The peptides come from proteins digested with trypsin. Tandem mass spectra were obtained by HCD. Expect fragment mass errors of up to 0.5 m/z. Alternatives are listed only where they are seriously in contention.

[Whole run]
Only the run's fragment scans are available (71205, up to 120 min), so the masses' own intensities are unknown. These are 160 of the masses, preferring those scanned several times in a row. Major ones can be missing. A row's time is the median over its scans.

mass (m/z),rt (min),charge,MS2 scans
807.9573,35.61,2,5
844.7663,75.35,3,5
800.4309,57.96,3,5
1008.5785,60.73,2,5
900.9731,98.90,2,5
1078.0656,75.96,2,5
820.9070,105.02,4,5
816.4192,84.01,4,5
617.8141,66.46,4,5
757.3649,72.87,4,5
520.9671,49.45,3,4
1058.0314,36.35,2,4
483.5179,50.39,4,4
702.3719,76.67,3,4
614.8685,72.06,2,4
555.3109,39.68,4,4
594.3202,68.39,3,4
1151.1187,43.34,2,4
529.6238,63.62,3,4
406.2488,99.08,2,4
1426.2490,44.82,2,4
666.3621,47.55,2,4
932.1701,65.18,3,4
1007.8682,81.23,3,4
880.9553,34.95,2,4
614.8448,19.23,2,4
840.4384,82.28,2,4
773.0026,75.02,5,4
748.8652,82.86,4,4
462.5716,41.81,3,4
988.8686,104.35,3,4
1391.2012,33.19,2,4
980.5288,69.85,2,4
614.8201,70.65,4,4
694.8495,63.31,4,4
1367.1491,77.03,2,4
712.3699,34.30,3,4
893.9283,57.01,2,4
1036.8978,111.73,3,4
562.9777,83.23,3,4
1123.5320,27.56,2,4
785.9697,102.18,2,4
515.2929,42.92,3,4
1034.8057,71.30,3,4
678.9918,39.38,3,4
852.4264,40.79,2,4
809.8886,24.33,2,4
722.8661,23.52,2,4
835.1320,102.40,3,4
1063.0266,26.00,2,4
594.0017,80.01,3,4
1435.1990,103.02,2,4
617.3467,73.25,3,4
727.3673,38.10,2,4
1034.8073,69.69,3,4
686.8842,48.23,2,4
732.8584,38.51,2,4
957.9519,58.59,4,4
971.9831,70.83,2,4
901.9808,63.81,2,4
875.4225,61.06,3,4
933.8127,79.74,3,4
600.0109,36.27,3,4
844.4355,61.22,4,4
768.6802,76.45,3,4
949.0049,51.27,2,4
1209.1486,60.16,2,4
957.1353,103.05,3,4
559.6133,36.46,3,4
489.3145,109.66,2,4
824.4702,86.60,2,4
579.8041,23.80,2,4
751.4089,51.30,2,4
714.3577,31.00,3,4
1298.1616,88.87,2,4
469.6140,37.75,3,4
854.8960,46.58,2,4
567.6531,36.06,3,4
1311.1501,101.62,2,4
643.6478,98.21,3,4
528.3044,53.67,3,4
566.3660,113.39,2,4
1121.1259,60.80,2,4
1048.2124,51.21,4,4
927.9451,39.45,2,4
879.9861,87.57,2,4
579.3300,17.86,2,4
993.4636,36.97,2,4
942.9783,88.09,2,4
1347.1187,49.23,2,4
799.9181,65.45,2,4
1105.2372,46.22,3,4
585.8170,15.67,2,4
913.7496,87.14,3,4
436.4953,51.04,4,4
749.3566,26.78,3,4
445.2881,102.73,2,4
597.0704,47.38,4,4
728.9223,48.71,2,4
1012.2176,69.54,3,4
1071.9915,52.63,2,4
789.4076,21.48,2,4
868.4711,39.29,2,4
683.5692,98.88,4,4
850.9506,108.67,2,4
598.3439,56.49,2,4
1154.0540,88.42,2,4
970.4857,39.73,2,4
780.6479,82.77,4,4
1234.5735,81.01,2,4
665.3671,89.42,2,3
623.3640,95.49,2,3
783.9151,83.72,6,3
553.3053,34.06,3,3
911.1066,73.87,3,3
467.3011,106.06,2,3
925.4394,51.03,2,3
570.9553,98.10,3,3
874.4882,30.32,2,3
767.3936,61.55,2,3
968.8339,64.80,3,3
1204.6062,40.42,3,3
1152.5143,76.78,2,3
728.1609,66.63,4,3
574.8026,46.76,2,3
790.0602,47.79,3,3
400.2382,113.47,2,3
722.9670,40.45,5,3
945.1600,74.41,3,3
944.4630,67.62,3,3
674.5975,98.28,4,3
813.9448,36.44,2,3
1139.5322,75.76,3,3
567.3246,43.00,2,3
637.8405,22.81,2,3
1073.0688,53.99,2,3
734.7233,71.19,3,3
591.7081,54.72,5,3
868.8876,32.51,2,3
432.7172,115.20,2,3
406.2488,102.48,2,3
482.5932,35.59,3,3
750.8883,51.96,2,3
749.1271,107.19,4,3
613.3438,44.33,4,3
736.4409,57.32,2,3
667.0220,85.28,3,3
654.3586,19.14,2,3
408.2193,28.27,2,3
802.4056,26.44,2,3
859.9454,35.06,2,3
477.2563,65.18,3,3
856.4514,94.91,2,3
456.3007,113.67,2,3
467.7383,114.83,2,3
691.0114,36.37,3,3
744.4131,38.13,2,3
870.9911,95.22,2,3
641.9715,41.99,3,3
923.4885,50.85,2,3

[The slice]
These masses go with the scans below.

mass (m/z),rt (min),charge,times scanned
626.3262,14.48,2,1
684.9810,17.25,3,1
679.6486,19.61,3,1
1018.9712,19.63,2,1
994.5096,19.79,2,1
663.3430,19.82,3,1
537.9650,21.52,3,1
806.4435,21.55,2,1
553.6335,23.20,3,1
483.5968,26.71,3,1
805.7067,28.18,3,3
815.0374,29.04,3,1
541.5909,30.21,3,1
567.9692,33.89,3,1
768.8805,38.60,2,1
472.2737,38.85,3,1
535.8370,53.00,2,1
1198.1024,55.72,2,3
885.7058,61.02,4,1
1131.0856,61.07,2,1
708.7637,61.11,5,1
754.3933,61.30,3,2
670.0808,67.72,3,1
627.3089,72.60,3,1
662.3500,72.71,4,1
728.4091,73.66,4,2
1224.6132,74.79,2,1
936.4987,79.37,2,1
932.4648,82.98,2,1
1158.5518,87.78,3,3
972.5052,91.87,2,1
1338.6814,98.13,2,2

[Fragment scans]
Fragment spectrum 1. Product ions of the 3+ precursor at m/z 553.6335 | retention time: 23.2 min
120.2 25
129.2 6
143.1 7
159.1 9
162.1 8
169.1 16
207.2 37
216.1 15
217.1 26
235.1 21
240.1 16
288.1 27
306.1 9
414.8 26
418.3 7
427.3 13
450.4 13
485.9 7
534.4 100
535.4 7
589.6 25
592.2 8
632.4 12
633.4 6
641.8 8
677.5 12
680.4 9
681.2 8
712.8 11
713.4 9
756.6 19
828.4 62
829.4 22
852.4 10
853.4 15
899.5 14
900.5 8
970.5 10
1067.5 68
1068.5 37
Fragment assignments: y5 at 632.4 | y7 at 828.4 | y7++ at 414.8 | y8 at 899.5 | y8++ at 450.4 | y9 at 970.5 | y9++ at 485.9 | y10 at 1067.5 | y10++ at 534.4 | y12++ at 641.8 | y13++ at 677.5 | y14++ at 712.8 | y15++ at 756.6 | b2 at 235.1 | b3 at 306.1 | b6 at 592.2 | b2-H2O at 217.1 | b3-H2O at 288.1 | a2 at 207.2 | y5 M+1 at 633.4 | y7 M+1 at 829.4 | y8 M+1 at 900.5 | y10 M+1 at 1068.5
Likeliest peptide: FSAASQPAAPVTKEVR
Confidence: 0.99

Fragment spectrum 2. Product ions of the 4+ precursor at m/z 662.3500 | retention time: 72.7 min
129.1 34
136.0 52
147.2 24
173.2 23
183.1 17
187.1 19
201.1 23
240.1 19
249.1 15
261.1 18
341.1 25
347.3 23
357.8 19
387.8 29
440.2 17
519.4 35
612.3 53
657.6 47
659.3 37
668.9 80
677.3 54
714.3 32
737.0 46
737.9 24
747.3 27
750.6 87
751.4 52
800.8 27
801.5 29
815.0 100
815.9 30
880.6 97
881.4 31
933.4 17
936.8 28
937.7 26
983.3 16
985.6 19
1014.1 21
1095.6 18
Fragment assignments: y1 at 147.2 | y3 at 347.3 | y9++ at 519.4 | y11++ at 612.3 | y12++ at 668.9 | y13++ at 750.6 | y14++ at 815.0 | y15++ at 880.6 | y16++ at 936.8 | y17++ at 985.6 | y17+++ at 657.6 | y18++ at 1014.1 | y19++ at 1095.6 | b6 at 677.3 | b7++ at 387.8 | b2-NH3 at 240.1 | b3-NH3 at 341.1 | b4-NH3 at 440.2 | b6-H2O at 659.3 | y1-H2O or b2++ at 129.1 | immonium Y at 136.0
Likeliest peptide: QQTVYGPLMEYIADNRIHAVSIK
Confidence: 0.99

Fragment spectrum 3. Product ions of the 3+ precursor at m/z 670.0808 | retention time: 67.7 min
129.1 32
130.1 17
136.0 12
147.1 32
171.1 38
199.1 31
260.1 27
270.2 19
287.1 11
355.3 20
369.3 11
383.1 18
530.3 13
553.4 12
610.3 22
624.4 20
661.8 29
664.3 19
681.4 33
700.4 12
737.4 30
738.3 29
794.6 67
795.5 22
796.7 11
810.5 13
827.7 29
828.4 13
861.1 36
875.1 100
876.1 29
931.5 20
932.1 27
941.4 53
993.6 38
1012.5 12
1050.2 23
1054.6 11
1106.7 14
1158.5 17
Fragment assignments: y1 at 147.1 | y2 at 260.1 | y10 at 1158.5 | y15++ at 827.7 | b3 at 355.3 | b6 at 624.4 | b7 at 737.4 | b7++ at 369.3 | b15++ at 810.5 | b16++ at 875.1 | b17++ at 931.5 | a1 or y1-H2O at 129.1 | precursor-H2O+++ at 664.3
Likeliest peptide: RVVVGLLLGEVIRTNELK
Confidence: 0.90

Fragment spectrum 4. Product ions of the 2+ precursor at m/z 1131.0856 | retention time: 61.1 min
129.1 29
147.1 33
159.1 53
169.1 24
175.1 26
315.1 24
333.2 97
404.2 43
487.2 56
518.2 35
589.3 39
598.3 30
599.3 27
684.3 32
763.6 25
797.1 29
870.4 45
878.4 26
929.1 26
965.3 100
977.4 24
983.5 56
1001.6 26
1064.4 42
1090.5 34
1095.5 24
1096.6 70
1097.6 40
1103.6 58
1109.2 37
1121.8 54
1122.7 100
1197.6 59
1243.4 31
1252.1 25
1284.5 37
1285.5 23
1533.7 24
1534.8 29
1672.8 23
Fragment assignments: y1 at 147.1 | y2 at 333.2 | y3 at 404.2 | y4 at 518.2 | y5 at 589.3 | y9 at 977.4 | y10 at 1064.4 | y19++ at 1095.5 | b6 at 684.3 | b7 at 870.4 | b8 at 983.5 | b9 at 1096.6 | b10 at 1197.6 | b11 at 1284.5 | b15 at 1672.8 | y1-H2O at 129.1 | y2-H2O at 315.1 | precursor-H2O++ at 1121.8 | immonium W at 159.1 | b9 M+1 at 1097.6 | b11 M+1 at 1285.5
Likeliest peptide: ARINTQWLLTSGTTEANAWK
Confidence: 0.99

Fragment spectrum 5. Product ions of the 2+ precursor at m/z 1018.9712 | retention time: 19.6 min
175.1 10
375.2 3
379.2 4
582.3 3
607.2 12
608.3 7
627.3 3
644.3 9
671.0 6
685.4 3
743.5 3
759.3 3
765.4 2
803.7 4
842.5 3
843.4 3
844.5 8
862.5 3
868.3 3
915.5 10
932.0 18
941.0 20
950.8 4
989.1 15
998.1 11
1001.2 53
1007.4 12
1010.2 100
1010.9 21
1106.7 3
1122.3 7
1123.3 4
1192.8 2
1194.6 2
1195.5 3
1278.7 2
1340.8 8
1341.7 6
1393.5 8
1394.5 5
Fragment assignments: y1 at 175.1 | y3 at 375.2 | y5 at 644.3 | y6 at 759.3 | y7 at 915.5 | b8 at 1007.4 | b9 at 1122.3 | b10 at 1278.7 | b11 at 1393.5 | b15++ at 932.0 | y5-NH3 at 627.3 | precursor-H2O++ at 1010.2 | precursor-NH3++ at 1010.9 | b9 M+1 at 1123.3 | b11 M+1 at 1394.5
Likeliest peptide: FHGMYQQDDRDIRAER
Confidence: 0.90

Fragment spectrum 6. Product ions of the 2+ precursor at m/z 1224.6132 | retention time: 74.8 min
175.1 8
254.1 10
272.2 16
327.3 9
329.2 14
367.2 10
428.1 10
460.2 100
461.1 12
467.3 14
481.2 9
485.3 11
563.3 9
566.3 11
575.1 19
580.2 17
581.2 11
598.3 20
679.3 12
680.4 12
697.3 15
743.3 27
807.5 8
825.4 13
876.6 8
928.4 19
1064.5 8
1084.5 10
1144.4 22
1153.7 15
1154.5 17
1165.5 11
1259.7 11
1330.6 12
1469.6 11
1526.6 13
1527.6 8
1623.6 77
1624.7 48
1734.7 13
Fragment assignments: y1 at 175.1 | y4 at 460.2 | y5 at 575.1 | y7 at 743.3 | y9 at 928.4 | y11 at 1144.4 | y12 at 1259.7 | y14 at 1469.6 | y15 at 1526.6 | y16 at 1623.6 | y17++ at 876.6 | b3 at 272.2 | b6 at 598.3 | b7 at 697.3 | b8 at 825.4 | y17-NH3 at 1734.7 | b3-H2O at 254.1 | b4-H2O at 367.2 | b5-H2O at 481.2 | b6-H2O at 580.2 | b7-H2O at 679.3 | b7-NH3 at 680.4 | b8-H2O at 807.5 | y4 M+1 at 461.1 | y15 M+1 at 1527.6 | y16 M+1 at 1624.7
Likeliest peptide: GITINVVQPGPIDTDANPAN[Deamidated]GPMR
Confidence: 0.95

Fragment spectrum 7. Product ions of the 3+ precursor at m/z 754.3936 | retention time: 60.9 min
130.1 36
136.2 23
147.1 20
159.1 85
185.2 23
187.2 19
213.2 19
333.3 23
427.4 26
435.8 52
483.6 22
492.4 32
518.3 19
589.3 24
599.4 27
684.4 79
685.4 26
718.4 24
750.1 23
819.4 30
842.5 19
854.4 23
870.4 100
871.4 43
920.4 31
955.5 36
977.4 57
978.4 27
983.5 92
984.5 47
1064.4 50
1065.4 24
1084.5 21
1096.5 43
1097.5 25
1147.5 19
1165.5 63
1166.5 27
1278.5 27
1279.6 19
The same neutral mass as scan 4, at another charge and at about the same time. The peaks in common include that scan's b8, b9, y1, y2, y4, y5, y9 and y10.
Fragment assignments: y1 at 147.1 | y2 at 333.3 | y4 at 518.3 | y5 at 589.3 | y6 at 718.4 | y7 at 819.4 | y8 at 920.4 | y9 at 977.4 | y10 at 1064.4 | y11 at 1165.5 | y12 at 1278.5 | b6 at 684.4 | b7 at 870.4 | b7++ at 435.8 | b8 at 983.5 | b8++ at 492.4 | b9 at 1096.5 | b10++ at 599.4 | y1-NH3 at 130.1 | y11-H2O at 1147.5 | a7 at 842.5 | a8 at 955.5 | immonium W at 159.1 | b6 M+1 at 685.4 | b7 M+1 at 871.4 | y9 M+1 at 978.4 | b8 M+1 at 984.5 | y10 M+1 at 1065.4 | b9 M+1 at 1097.5 | y11 M+1 at 1166.5 | y12 M+1 at 1279.6
Likeliest peptide: ARINTQWLLTSGTTEANAWK
Confidence: 0.99

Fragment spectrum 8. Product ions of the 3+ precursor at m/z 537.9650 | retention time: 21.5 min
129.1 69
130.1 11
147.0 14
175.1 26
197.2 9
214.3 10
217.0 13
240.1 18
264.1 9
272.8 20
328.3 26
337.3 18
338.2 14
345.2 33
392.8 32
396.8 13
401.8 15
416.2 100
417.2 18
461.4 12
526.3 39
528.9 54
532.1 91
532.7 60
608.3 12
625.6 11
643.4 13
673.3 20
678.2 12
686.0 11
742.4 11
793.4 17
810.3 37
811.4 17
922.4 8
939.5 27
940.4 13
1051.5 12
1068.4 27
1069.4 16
Fragment assignments: y1 at 175.1 | y3 at 345.2 | y4 at 416.2 | y5++ at 272.8 | y6 at 673.3 | y6++ at 337.3 | y7++ at 401.8 | y12++ at 686.0 | y13++ at 742.4 | b5 at 608.3 | b7 at 810.3 | b8 at 939.5 | b9 at 1068.4 | y5-H2O at 526.3 | y7-H2O++ at 392.8 | b7-NH3 at 793.4 | b7-H2O++ at 396.8 | b8-NH3 at 922.4 | b8-H2O++ at 461.4 | b9-NH3 at 1051.5 | y3-NH3 or y6-H2O++ at 328.3 | precursor-H2O+++ at 532.1 | y4 M+1 at 417.2 | b7 M+1 at 811.4 | b8 M+1 at 940.4 | b9 M+1 at 1069.4
Likeliest peptide: QIRPLSDEEKAGLR
Confidence: 0.99

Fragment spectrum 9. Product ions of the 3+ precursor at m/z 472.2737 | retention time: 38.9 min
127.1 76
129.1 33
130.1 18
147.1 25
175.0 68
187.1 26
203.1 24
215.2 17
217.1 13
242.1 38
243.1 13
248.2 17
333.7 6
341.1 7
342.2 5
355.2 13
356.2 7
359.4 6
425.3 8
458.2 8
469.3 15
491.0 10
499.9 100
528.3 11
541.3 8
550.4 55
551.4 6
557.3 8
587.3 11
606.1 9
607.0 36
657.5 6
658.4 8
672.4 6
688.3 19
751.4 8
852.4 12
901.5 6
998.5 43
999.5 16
Fragment assignments: y1 at 147.1 | y2 at 248.2 | y6++ at 359.4 | y8 at 901.5 | y9 at 998.5 | y9++ at 499.9 | y9+++ at 333.7 | y10++ at 550.4 | y11++ at 607.0 | y12++ at 672.4 | b2 at 203.1 | y1-H2O at 129.1 | y9-H2O++ at 491.0 | y10-H2O++ at 541.3 | a2 at 175.0 | y9 M+1 at 999.5
Likeliest peptide: AMITPALREALTK
Confidence: 0.99

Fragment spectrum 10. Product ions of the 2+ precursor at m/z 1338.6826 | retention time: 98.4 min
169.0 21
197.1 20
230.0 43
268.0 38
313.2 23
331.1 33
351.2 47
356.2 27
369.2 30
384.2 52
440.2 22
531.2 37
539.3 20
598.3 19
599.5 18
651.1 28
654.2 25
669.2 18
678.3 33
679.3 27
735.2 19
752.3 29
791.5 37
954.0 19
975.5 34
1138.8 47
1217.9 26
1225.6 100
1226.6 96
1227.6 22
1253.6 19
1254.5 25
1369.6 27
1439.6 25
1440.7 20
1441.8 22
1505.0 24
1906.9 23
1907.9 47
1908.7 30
Fragment assignments: y5 at 531.2 | y6 at 678.3 | y7 at 791.5 | y9 at 975.5 | y11 at 1253.6 | y13 at 1439.6 | y17 at 1906.9 | y17++ at 954.0 | b2 at 230.0 | b3 at 331.1 | b6 at 598.3 | b7 at 669.2 | y3-NH3 at 356.2 | b3-H2O at 313.2 | b4-H2O at 384.2 | b7-H2O at 651.1 | b8-H2O at 752.3 | y13 M+1 at 1440.7
Likeliest peptide: TQTAPVATPQELAN[Deamidated]YDAIIFGTPTR
Confidence: 0.40

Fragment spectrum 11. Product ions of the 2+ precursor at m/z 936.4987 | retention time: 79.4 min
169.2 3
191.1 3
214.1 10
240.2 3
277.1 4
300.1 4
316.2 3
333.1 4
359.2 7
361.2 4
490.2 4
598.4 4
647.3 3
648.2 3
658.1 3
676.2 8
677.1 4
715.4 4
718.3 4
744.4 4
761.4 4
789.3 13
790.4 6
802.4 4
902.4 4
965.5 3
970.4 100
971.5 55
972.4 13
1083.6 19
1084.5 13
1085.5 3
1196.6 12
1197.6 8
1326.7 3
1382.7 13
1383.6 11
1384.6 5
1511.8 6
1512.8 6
Fragment assignments: y3 at 359.2 | y6 at 715.4 | y7 at 802.4 | y9 at 970.4 | y10 at 1083.6 | y11 at 1196.6 | y13 at 1382.7 | y14 at 1511.8 | b3 at 214.1 | b4 at 361.2 | b5 at 490.2 | b7 at 676.2 | b8 at 789.3 | b9 at 902.4 | b7-H2O at 658.1 | a4 at 333.1 | a8 at 761.4 | b7 M+1 at 677.1 | b8 M+1 at 790.4 | y9 M+1 at 971.5 | y10 M+1 at 1084.5 | y11 M+1 at 1197.6 | y13 M+1 at 1383.6 | y14 M+1 at 1512.8
Likeliest peptide: AAAFEGELIPASQIDRLA
Confidence: 0.99

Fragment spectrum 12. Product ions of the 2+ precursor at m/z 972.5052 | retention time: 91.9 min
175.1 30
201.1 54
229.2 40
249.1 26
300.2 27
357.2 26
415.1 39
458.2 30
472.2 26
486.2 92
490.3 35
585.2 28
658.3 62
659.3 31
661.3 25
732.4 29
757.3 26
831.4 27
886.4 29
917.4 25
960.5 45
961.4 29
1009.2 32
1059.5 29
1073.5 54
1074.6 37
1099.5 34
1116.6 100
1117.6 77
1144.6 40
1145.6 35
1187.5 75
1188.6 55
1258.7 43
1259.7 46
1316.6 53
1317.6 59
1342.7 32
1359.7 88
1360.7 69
Fragment assignments: y1 at 175.1 | y4 at 490.3 | y5 at 661.3 | y6 at 732.4 | y7 at 831.4 | y8 at 960.5 | y9 at 1059.5 | y10 at 1116.6 | y11 at 1187.5 | y12 at 1258.7 | y13 at 1359.7 | b2 at 229.2 | b3 at 300.2 | b4 at 415.1 | b5 at 486.2 | b6 at 585.2 | b8 at 757.3 | y4-H2O at 472.2 | a2 at 201.1 | a5 at 458.2 | a7 at 658.3 | y8 M+1 at 961.4 | y10 M+1 at 1117.6 | y11 M+1 at 1188.6 | y13 M+1 at 1360.7
Likeliest peptide: DIADAVTAAGVEVAK[Carbamyl]SEVR
Confidence: 0.90

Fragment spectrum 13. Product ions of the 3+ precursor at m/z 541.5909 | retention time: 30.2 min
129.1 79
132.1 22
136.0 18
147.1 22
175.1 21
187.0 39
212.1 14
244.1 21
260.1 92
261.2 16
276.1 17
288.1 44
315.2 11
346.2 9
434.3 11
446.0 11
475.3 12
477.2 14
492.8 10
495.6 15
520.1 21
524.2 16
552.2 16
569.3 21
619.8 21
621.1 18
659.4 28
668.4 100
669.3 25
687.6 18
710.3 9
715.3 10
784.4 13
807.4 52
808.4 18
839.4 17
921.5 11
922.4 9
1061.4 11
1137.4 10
Fragment assignments: y1 at 147.1 | y3 at 346.2 | y5 at 621.1 | y6 at 784.4 | y7 at 921.5 | y9 at 1137.4 | y9++ at 569.3 | y10++ at 619.8 | y11++ at 668.4 | y11+++ at 446.0 | b2 at 288.1 | b7 at 839.4 | y1-H2O at 129.1 | y11-H2O++ at 659.4 | b8-H2O++ at 492.8 | a2 at 260.1 | immonium Y at 136.0
Likeliest peptide: TWPTSEHYFQAQK
Confidence: 0.99

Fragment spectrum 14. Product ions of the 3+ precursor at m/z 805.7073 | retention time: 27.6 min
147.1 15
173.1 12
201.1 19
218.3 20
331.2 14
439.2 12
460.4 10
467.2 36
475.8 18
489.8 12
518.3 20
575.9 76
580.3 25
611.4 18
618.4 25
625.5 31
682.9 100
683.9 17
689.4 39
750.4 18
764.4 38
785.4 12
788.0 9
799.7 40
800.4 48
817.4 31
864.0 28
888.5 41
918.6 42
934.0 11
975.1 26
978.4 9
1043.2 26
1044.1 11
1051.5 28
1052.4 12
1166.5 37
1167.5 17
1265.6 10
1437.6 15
Fragment assignments: y1 at 147.1 | y2 at 218.3 | y3 at 331.2 | y4 at 460.4 | y6 at 618.4 | y7 at 689.4 | y8 at 817.4 | y9 at 888.5 | y10 at 1051.5 | y11 at 1166.5 | y12 at 1265.6 | y14 at 1437.6 | y15++ at 788.0 | y18++ at 918.6 | y19++ at 975.1 | b2 at 201.1 | b4 at 467.2 | b5 at 580.3 | b9++ at 489.8 | b10++ at 518.3 | b11++ at 575.9 | b12++ at 625.5 | b13++ at 682.9 | b14++ at 764.4 | b16++ at 864.0 | b20++ at 1043.2 | b18-H2O++ at 934.0 | a2 at 173.1 | a4 at 439.2 | b9 or b19++ at 978.4 | y10 M+1 at 1052.4 | y11 M+1 at 1167.5
Likeliest peptide: AEEHISSSHGDVDYAQASAELAK
Confidence: 0.99

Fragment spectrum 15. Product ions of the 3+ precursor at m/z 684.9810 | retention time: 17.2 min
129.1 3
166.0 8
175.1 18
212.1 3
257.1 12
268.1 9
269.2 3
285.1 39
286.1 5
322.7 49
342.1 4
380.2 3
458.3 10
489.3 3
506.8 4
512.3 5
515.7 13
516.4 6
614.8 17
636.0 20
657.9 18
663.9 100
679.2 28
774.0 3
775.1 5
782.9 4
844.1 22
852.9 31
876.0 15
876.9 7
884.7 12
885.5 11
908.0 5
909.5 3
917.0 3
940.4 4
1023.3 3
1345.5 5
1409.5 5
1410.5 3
Compared with scan 5, the neutral mass is about 15.99 Da heavier. The peaks in common include scan 5's y1. Moved by the same mass: that scan's b8 to 1023.3, b11 to 1409.5.
Fragment assignments: y1 at 175.1 | y5++ at 322.7 | y6++ at 380.2 | y7++ at 458.3 | y8++ at 515.7 | y12++ at 782.9 | y14++ at 884.7 | y15+++ at 636.0 | b2 at 285.1 | b3 at 342.1 | b4 at 489.3 | b8 at 1023.3 | b8++ at 512.3 | b11 at 1409.5 | y8-H2O++ at 506.8 | y12-H2O++ at 774.0 | b2-NH3 at 268.1 | a2 at 257.1 | precursor-H2O+++ at 679.2 | b11 M+1 at 1410.5
Likeliest peptide: FHGM[Oxidation]YQQDDRDIRAER
Confidence: 0.99

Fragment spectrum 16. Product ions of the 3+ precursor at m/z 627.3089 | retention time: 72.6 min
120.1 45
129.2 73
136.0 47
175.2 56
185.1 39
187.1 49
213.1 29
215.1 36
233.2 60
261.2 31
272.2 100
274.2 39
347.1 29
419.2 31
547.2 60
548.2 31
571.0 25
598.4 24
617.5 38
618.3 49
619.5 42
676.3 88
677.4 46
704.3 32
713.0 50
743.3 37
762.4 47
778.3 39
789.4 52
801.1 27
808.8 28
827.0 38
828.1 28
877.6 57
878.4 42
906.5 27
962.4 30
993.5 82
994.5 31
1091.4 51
Fragment assignments: y1 at 175.2 | y3 at 419.2 | y4 at 547.2 | y4++ at 274.2 | y5 at 676.3 | y6 at 789.4 | b6 at 704.3 | b8 at 962.4 | b9 at 1091.4 | y5 M+1 at 677.4
Likeliest peptide: KLSEM[Oxidation]VEEELEQMIR
Confidence: 0.99

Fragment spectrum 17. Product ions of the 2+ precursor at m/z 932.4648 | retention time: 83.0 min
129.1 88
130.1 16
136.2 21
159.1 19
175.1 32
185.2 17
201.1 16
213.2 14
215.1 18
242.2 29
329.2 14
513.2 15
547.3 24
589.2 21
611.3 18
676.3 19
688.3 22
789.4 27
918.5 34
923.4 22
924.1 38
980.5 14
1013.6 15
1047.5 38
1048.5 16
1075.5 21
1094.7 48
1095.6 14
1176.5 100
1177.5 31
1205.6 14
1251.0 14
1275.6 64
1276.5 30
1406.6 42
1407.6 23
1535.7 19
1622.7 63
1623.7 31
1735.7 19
Against scan 16, this peptide measures about 15.99 Da lighter. Recurring here: scan 16's y1, y4, y5 and y6. Shifted by that mass: scan 16's b6 to 688.3, b9 to 1075.5.
Fragment assignments: y1 at 175.1 | y4 at 547.3 | y5 at 676.3 | y6 at 789.4 | y7 at 918.5 | y8 at 1047.5 | y9 at 1176.5 | y10 at 1275.6 | y11 at 1406.6 | y12 at 1535.7 | y13 at 1622.7 | y14 at 1735.7 | b2 at 242.2 | b3 at 329.2 | b5 at 589.2 | b6 at 688.3 | b9 at 1075.5 | precursor-H2O++ at 923.4 | y8 M+1 at 1048.5 | y9 M+1 at 1177.5 | y10 M+1 at 1276.5 | y11 M+1 at 1407.6 | y13 M+1 at 1623.7
Likeliest peptide: KLSEMVEEELEQMIR
Confidence: 0.99

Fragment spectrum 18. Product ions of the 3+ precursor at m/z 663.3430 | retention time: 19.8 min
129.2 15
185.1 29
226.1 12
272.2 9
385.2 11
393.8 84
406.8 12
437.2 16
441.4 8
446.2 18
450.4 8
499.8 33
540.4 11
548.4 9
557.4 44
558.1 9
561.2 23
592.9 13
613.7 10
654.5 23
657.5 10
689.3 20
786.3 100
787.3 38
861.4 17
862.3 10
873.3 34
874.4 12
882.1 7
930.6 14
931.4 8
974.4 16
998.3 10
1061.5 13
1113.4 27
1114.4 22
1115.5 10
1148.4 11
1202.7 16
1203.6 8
Fragment assignments: y2 at 272.2 | y4 at 446.2 | y5 at 561.2 | y6 at 689.3 | y7 at 786.3 | y7++ at 393.8 | y8 at 873.3 | y8++ at 437.2 | y9 at 974.4 | y10 at 1061.5 | y11 at 1148.4 | y16++ at 882.1 | y17++ at 930.6 | b2 at 226.1 | b11 at 1202.7 | b11-H2O++ at 592.9 | precursor-H2O+++ at 657.5 | y7 M+1 at 787.3 | y8 M+1 at 874.4 | b11 M+1 at 1203.6
Likeliest peptide: KPEKPLFSSTSPQDSSPR
Confidence: 0.99

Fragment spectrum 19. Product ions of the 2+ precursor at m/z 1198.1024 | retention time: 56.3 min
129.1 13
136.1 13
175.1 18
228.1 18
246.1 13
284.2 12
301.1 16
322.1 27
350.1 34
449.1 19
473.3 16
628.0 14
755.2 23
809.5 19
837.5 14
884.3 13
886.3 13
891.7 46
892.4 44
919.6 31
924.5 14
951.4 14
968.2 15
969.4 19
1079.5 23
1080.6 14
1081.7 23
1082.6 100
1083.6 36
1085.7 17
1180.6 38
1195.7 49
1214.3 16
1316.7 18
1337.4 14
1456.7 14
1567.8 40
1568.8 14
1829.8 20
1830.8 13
Fragment assignments: y2 at 246.1 | y4 at 473.3 | y12 at 1316.7 | y17++ at 884.3 | b7 at 628.0 | b10 at 951.4 | b12 at 1079.5 | y1-H2O at 129.1 | y2-H2O at 228.1 | immonium Y at 136.1 | b12 M+1 at 1080.6
Likeliest peptide: LAGEGEAGEHGAPAGDLYVQVQVK
Confidence: 0.75

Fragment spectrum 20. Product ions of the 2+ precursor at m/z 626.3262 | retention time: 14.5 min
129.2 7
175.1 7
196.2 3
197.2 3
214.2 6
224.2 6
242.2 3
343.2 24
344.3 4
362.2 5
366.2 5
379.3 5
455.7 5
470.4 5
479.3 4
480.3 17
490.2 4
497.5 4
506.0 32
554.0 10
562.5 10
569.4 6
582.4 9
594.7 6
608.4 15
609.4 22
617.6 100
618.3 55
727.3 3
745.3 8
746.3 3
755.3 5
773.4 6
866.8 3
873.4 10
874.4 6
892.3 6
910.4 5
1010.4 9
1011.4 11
Fragment assignments: y3 at 343.2 | y4 at 480.3 | y6 at 745.3 | y7 at 873.4 | y8 at 1010.4 | y8++ at 506.0 | y9++ at 562.5 | b2 at 242.2 | b3 at 379.3 | y6-H2O at 727.3 | b2-H2O at 224.2 | b3-NH3 at 362.2 | b4-NH3 at 490.2 | b6-NH3 at 755.3 | b7-NH3 at 892.3 | a2 at 214.2 | a4 at 479.3 | precursor-H2O++ at 617.6 | y6 M+1 at 746.3 | y7 M+1 at 874.4
Likeliest peptide: QLHQQHHPRA
Confidence: 0.99

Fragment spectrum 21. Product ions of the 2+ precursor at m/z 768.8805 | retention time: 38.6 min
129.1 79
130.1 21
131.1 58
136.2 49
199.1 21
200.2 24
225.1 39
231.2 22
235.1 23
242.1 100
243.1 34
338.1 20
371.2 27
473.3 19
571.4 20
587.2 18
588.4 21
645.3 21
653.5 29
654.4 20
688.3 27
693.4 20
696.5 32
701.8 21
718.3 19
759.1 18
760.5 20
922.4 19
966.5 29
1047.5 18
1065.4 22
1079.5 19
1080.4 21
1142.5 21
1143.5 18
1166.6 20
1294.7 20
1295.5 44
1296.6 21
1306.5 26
Fragment assignments: y2 at 231.2 | y4 at 473.3 | y6 at 688.3 | y8 at 922.4 | y10 at 1166.6 | y11 at 1295.5 | b2 at 242.1 | b3 at 371.2 | b11 at 1306.5 | b2-NH3 at 225.1 | y5 or a5 at 587.2 | y11 M+1 at 1296.6
Likeliest peptide: LQEDESFTNKNIV
Confidence: 0.99

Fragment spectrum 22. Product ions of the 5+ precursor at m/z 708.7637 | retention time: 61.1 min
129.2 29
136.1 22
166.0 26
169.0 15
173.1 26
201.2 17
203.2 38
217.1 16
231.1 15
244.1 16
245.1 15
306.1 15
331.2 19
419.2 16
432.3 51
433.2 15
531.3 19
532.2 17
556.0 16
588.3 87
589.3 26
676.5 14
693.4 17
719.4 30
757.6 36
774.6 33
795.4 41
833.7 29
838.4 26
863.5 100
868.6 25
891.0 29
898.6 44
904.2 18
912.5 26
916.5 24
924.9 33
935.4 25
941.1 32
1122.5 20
Fragment assignments: y3 at 331.2 | y4 at 432.3 | y5 at 531.3 | y6 at 588.3 | y7 at 719.4 | y25+++ at 904.2 | b20+++ at 774.6 | b24+++ at 898.6 | b25+++ at 941.1 | a2 at 217.1 | b16++ or y17++ at 924.9 | y4 M+1 at 433.2 | y6 M+1 at 589.3
Likeliest peptide: LMDKVENGNIILHTNRTLEEVTGDQMGVTGVR
Confidence: 0.90

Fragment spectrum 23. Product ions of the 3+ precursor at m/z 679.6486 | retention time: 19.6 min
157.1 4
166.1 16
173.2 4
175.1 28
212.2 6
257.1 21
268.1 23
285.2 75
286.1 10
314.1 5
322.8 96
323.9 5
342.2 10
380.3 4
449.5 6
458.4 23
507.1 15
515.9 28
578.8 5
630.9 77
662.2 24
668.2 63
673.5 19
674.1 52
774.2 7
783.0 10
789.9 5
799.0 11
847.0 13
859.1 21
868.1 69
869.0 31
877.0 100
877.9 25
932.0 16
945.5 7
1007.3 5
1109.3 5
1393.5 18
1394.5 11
Same neutral mass as scan 5, at another charge and at about the same time. Shared peaks include scan 5's b8, b11, b15++ and y1.
Fragment assignments: y1 at 175.1 | y5++ at 322.8 | y6++ at 380.3 | y7++ at 458.4 | y8++ at 515.9 | y12++ at 783.0 | y14++ at 877.0 | y15++ at 945.5 | b2 at 285.2 | b3 at 342.2 | b8 at 1007.3 | b11 at 1393.5 | b14+++ at 578.8 | b15++ at 932.0 | y1-H2O at 157.1 | b2-NH3 at 268.1 | a2 at 257.1 | a3 at 314.1 | y8-H2O++ or y8-NH3++ at 507.1 | y15+++ or b10-H2O++ at 630.9 | b11 M+1 at 1394.5
Likeliest peptide: FHGMYQQDDRDIRAER
Confidence: 0.99

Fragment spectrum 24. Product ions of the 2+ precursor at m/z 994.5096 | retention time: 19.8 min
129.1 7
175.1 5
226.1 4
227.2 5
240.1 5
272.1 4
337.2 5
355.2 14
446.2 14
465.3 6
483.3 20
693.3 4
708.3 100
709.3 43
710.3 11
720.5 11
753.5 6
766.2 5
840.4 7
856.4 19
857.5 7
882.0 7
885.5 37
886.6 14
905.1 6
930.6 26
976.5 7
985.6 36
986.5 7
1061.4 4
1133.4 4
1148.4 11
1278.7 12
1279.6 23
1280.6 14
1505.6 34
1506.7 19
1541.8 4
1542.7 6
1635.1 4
The same neutral mass as scan 18, at another charge and at about the same time. Recurring here: scan 18's b2, y2, y4, y10, y11, y16++ and y17++.
Fragment assignments: y1 at 175.1 | y2 at 272.1 | y4 at 446.2 | y10 at 1061.4 | y11 at 1148.4 | y14 at 1505.6 | y14++ at 753.5 | y16++ at 882.0 | y17++ at 930.6 | b2 at 226.1 | b3 at 355.2 | b4 at 483.3 | b6 at 693.3 | b7 at 840.4 | b14 at 1542.7 | y8-NH3 at 856.4 | y12-NH3 at 1278.7 | b3-H2O at 337.2 | b4-H2O at 465.3 | precursor-H2O++ at 985.6 | y8-NH3 M+1 at 857.5 | y14 M+1 at 1506.7
Likeliest peptide: KPEKPLFSSTSPQDSSPR
Confidence: 0.99

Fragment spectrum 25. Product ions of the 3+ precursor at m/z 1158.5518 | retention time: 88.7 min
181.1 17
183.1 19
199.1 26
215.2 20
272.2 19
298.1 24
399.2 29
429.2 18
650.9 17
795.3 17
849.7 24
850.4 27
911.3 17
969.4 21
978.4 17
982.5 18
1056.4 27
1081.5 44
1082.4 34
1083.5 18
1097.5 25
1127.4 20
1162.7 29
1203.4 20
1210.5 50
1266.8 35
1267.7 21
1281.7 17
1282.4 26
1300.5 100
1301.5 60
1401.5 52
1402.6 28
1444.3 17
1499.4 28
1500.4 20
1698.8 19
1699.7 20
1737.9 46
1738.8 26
Fragment assignments: y9 at 969.4 | y10 at 1056.4 | y11 at 1203.4 | y12 at 1300.5 | y12++ at 650.9 | y13 at 1401.5 | y16 at 1698.8 | y16++ at 849.7 | y28++ at 1499.4 | b11 at 1162.7 | y12-H2O at 1282.4 | b19-H2O++ at 978.4 | y12 M+1 at 1301.5 | y13 M+1 at 1402.6 | y16 M+1 at 1699.7
Likeliest peptide: TTTTASMQINLNSSDPLPTVTPFSASNADSYNK
Confidence: 0.90

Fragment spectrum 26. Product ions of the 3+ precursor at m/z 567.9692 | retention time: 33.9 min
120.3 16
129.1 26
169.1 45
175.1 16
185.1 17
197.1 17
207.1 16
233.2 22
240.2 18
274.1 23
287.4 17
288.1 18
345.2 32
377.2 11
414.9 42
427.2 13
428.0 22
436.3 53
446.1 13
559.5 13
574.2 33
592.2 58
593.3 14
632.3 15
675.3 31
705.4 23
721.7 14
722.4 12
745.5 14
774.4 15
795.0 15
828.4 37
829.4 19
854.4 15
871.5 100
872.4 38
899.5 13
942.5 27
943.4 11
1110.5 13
Against scan 1, this peptide measures about 43.01 Da heavier. Recurring here: scan 1's b6. Shifted by that mass, divided by the ion's charge: that scan's y5 to 675.3, y7 to 871.5, y7++ to 436.3, y8 to 942.5.
Fragment assignments: y1 at 175.1 | y2 at 274.1 | y4 at 574.2 | y5 at 675.3 | y6 at 774.4 | y7 at 871.5 | y7++ at 436.3 | y8 at 942.5 | b4 at 377.2 | b6 at 592.2 | b7++ at 345.2 | y7-NH3 at 854.4 | b3-H2O at 288.1 | a2 at 207.1 | y10 or b12-H2O at 1110.5 | b6 M+1 at 593.3 | y7 M+1 at 872.4 | y8 M+1 at 943.4
Likeliest peptide: FSAASQPAAPVTK[Carbamyl]EVR
Confidence: 0.90

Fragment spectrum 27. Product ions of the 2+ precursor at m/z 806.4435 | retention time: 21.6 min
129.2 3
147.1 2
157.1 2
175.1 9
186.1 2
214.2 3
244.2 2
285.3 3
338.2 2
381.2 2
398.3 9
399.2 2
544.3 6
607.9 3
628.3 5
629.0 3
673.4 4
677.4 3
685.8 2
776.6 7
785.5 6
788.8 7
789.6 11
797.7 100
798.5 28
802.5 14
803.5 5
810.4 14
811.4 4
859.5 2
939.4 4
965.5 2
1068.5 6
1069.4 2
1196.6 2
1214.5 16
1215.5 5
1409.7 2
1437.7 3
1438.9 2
The same neutral mass as scan 8, in a different charge state and at about the same time. Recurring here: scan 8's b7, b8, b9, y1, y6 and y12++.
Fragment assignments: y1 at 175.1 | y5 at 544.3 | y6 at 673.4 | y7 at 802.5 | y11 at 1214.5 | y11++ at 607.9 | y12++ at 685.8 | b3 at 398.3 | b7 at 810.4 | b8 at 939.4 | b9 at 1068.5 | b13 at 1437.7 | y1-H2O at 157.1 | y7-NH3 at 785.5 | b3-NH3 at 381.2 | b6-H2O at 677.4 | a2 at 214.2 | a13 at 1409.7 | precursor-H2O++ at 797.7 | y7 M+1 at 803.5 | b7 M+1 at 811.4 | b9 M+1 at 1069.4 | y11 M+1 at 1215.5 | b13 M+1 at 1438.9
Likeliest peptide: QIRPLSDEEKAGLR
Confidence: 0.99

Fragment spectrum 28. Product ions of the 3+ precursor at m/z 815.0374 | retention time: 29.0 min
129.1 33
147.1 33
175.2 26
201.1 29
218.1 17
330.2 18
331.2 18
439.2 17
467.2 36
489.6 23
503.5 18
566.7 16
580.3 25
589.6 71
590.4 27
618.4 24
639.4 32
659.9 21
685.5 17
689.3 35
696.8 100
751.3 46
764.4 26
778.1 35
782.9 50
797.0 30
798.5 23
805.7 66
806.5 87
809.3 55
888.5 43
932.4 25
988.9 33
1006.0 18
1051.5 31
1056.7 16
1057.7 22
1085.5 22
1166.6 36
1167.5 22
Fragment assignments: y1 at 147.1 | y2 at 218.1 | y3 at 331.2 | y6 at 618.4 | y7 at 689.3 | y9 at 888.5 | y10 at 1051.5 | y11 at 1166.6 | y18++ at 932.4 | y19++ at 988.9 | y19+++ at 659.9 | y20++ at 1057.7 | b2 at 201.1 | b3 at 330.2 | b4 at 467.2 | b5 at 580.3 | b11++ at 589.6 | b12++ at 639.4 | b13++ at 696.8 | b14++ at 778.1 | y1-H2O at 129.1 | a4 at 439.2 | precursor-H2O+++ at 809.3 | y11 M+1 at 1167.5
Likeliest peptide: AEEHISS[Formyl]SHGDVDYAQASAELAK
Confidence: 0.30
Close rivals: AEEHIS[Formyl]SSHGDVDYAQASAELAK - 0.30; AEEHISSS[Formyl]HGDVDYAQASAELAK - 0.25
Localization is not certain.

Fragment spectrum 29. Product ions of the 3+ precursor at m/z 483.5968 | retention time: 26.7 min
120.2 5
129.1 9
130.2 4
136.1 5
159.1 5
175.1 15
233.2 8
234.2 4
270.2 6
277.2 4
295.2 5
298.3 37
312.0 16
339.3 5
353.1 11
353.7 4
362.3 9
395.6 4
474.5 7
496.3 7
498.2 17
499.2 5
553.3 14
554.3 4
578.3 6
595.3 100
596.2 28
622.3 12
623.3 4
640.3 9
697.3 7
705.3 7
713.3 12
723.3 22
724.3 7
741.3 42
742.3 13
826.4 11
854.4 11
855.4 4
Fragment assignments: y1 at 175.1 | y3 at 498.2 | y4 at 595.3 | y4++ at 298.3 | b2 at 270.2 | b4 at 496.3 | b5 at 553.3 | b5++ at 277.2 | b6 at 640.3 | b7 at 741.3 | b8 at 854.4 | y2-NH3 at 295.2 | y4-NH3 at 578.3 | b6-H2O at 622.3 | b7-H2O at 723.3 | b7-H2O++ at 362.3 | a1 at 129.1 | a3 at 339.3 | a7 at 713.3 | immonium W at 159.1 | y3 M+1 at 499.2 | b5 M+1 at 554.3 | y4 M+1 at 596.2 | b7 M+1 at 742.3 | b8 M+1 at 855.4
Likeliest peptide: RLPEGSTLPWHR
Confidence: 0.99

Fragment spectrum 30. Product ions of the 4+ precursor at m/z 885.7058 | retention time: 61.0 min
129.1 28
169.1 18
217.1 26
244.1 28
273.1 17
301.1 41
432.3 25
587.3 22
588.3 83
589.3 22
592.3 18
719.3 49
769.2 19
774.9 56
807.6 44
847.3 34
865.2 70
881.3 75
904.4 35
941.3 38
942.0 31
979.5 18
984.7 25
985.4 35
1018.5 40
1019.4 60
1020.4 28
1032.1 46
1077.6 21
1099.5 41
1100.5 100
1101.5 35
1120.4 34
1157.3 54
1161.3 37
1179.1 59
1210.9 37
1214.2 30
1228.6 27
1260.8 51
The same neutral mass as scan 22, in a different charge state and at about the same time. The peaks in common include that scan's b25+++, y4, y6, y7 and y25+++.
Fragment assignments: y4 at 432.3 | y6 at 588.3 | y7 at 719.3 | y8 at 847.3 | y10 at 1019.4 | y11 at 1120.4 | y20++ at 1100.5 | y21++ at 1157.3 | y25+++ at 904.4 | y28+++ at 1018.5 | y30+++ at 1099.5 | b5 at 587.3 | b20++ at 1161.3 | b21++ at 1210.9 | b21+++ at 807.6 | b25+++ at 941.3 | b26+++ at 984.7 | a2 at 217.1 | y19++ or b18++ at 1032.1 | precursor-H2O++++ at 881.3 | y6 M+1 at 589.3 | y10 M+1 at 1020.4
Likeliest peptide: LMDKVENGNIILHTNRTLEEVTGDQMGVTGVR
Confidence: 0.90

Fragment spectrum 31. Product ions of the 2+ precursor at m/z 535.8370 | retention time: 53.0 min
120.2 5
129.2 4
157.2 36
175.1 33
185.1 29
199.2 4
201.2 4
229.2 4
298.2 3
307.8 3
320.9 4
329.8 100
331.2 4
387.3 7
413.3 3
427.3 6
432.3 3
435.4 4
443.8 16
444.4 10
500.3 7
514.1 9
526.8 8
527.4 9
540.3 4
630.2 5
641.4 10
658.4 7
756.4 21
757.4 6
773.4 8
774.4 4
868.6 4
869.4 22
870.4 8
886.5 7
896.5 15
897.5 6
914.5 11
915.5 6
Fragment assignments: y1 at 175.1 | y2 at 331.2 | y3 at 444.4 | y5 at 658.4 | y5++ at 329.8 | y6 at 773.4 | y6++ at 387.3 | y7 at 886.5 | y7++ at 443.8 | y8++ at 500.3 | b2 at 185.1 | b3 at 298.2 | b4 at 413.3 | b8 at 896.5 | y3-NH3 at 427.3 | y4-NH3 at 540.3 | y5-NH3 at 641.4 | y6-NH3 at 756.4 | y7-NH3 at 869.4 | a2 at 157.2 | precursor-H2O++ at 526.8 | y6-NH3 M+1 at 757.4 | y6 M+1 at 774.4 | y7-NH3 M+1 at 870.4 | b8 M+1 at 897.5
Likeliest peptide: ALLDTLLRR
Confidence: 0.98

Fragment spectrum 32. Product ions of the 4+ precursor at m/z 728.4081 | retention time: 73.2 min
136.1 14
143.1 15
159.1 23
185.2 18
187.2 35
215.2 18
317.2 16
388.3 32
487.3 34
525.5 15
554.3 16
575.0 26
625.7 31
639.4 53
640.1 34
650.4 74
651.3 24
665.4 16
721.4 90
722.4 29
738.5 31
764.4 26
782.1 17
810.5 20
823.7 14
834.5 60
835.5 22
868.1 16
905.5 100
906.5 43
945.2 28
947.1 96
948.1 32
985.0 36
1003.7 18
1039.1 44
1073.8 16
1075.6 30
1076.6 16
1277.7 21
Fragment assignments: y3 at 317.2 | y3++ at 159.1 | y4 at 388.3 | y5 at 487.3 | y6 at 650.4 | y7 at 721.4 | y8 at 834.5 | y9 at 905.5 | y11 at 1075.6 | b5 at 554.3 | b10++ at 525.5 | b11++ at 575.0 | b12 at 1277.7 | b12++ at 639.4 | b14++ at 738.5 | b15++ at 782.1 | b16++ at 810.5 | b17++ at 868.1 | b19++ at 947.1 | b20++ at 1003.7 | b21++ at 1039.1 | immonium Y at 136.1 | y7 M+1 at 722.4 | y8 M+1 at 835.5 | y9 M+1 at 906.5 | y11 M+1 at 1076.6
Likeliest peptide: RGVLKPGVELVEPTSGN[Deamidated]TGIALAYVAAAR
Confidence: 0.95

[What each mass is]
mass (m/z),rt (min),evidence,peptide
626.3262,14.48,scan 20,QLHQQHHPRA
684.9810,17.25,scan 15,FHGM[Oxidation]YQQDDRDIRAER
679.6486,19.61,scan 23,FHGMYQQDDRDIRAER
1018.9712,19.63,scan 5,FHGMYQQDDRDIRAER
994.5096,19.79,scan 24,KPEKPLFSSTSPQDSSPR
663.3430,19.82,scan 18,KPEKPLFSSTSPQDSSPR
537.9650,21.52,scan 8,QIRPLSDEEKAGLR
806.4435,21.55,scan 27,QIRPLSDEEKAGLR
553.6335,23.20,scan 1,FSAASQPAAPVTKEVR
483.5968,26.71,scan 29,RLPEGSTLPWHR
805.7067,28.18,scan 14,AEEHISSSHGDVDYAQASAELAK
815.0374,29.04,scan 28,AEEHISS[Formyl]SHGDVDYAQASAELAK (site uncertain)
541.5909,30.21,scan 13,TWPTSEHYFQAQK
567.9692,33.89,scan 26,FSAASQPAAPVTK[Carbamyl]EVR
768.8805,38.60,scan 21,LQEDESFTNKNIV
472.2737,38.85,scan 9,AMITPALREALTK
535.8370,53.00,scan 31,ALLDTLLRR
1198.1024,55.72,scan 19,LAGEGEAGEHGAPAGDLYVQVQVK (uncertain)
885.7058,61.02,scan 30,LMDKVENGNIILHTNRTLEEVTGDQMGVTGVR
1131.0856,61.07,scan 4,ARINTQWLLTSGTTEANAWK
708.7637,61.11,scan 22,LMDKVENGNIILHTNRTLEEVTGDQMGVTGVR
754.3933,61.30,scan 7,ARINTQWLLTSGTTEANAWK
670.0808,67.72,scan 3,RVVVGLLLGEVIRTNELK
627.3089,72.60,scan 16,KLSEM[Oxidation]VEEELEQMIR
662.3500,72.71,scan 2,QQTVYGPLMEYIADNRIHAVSIK
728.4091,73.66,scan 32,RGVLKPGVELVEPTSGN[Deamidated]TGIALAYVAAAR
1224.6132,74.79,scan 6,GITINVVQPGPIDTDANPAN[Deamidated]GPMR
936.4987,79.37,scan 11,AAAFEGELIPASQIDRLA
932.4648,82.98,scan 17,KLSEMVEEELEQMIR
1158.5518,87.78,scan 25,TTTTASMQINLNSSDPLPTVTPFSASNADSYNK
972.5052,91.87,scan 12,DIADAVTAAGVEVAK[Carbamyl]SEVR
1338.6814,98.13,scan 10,TQTAPVATPQELAN[Deamidated]YDAIIFGTPTR (only a guess)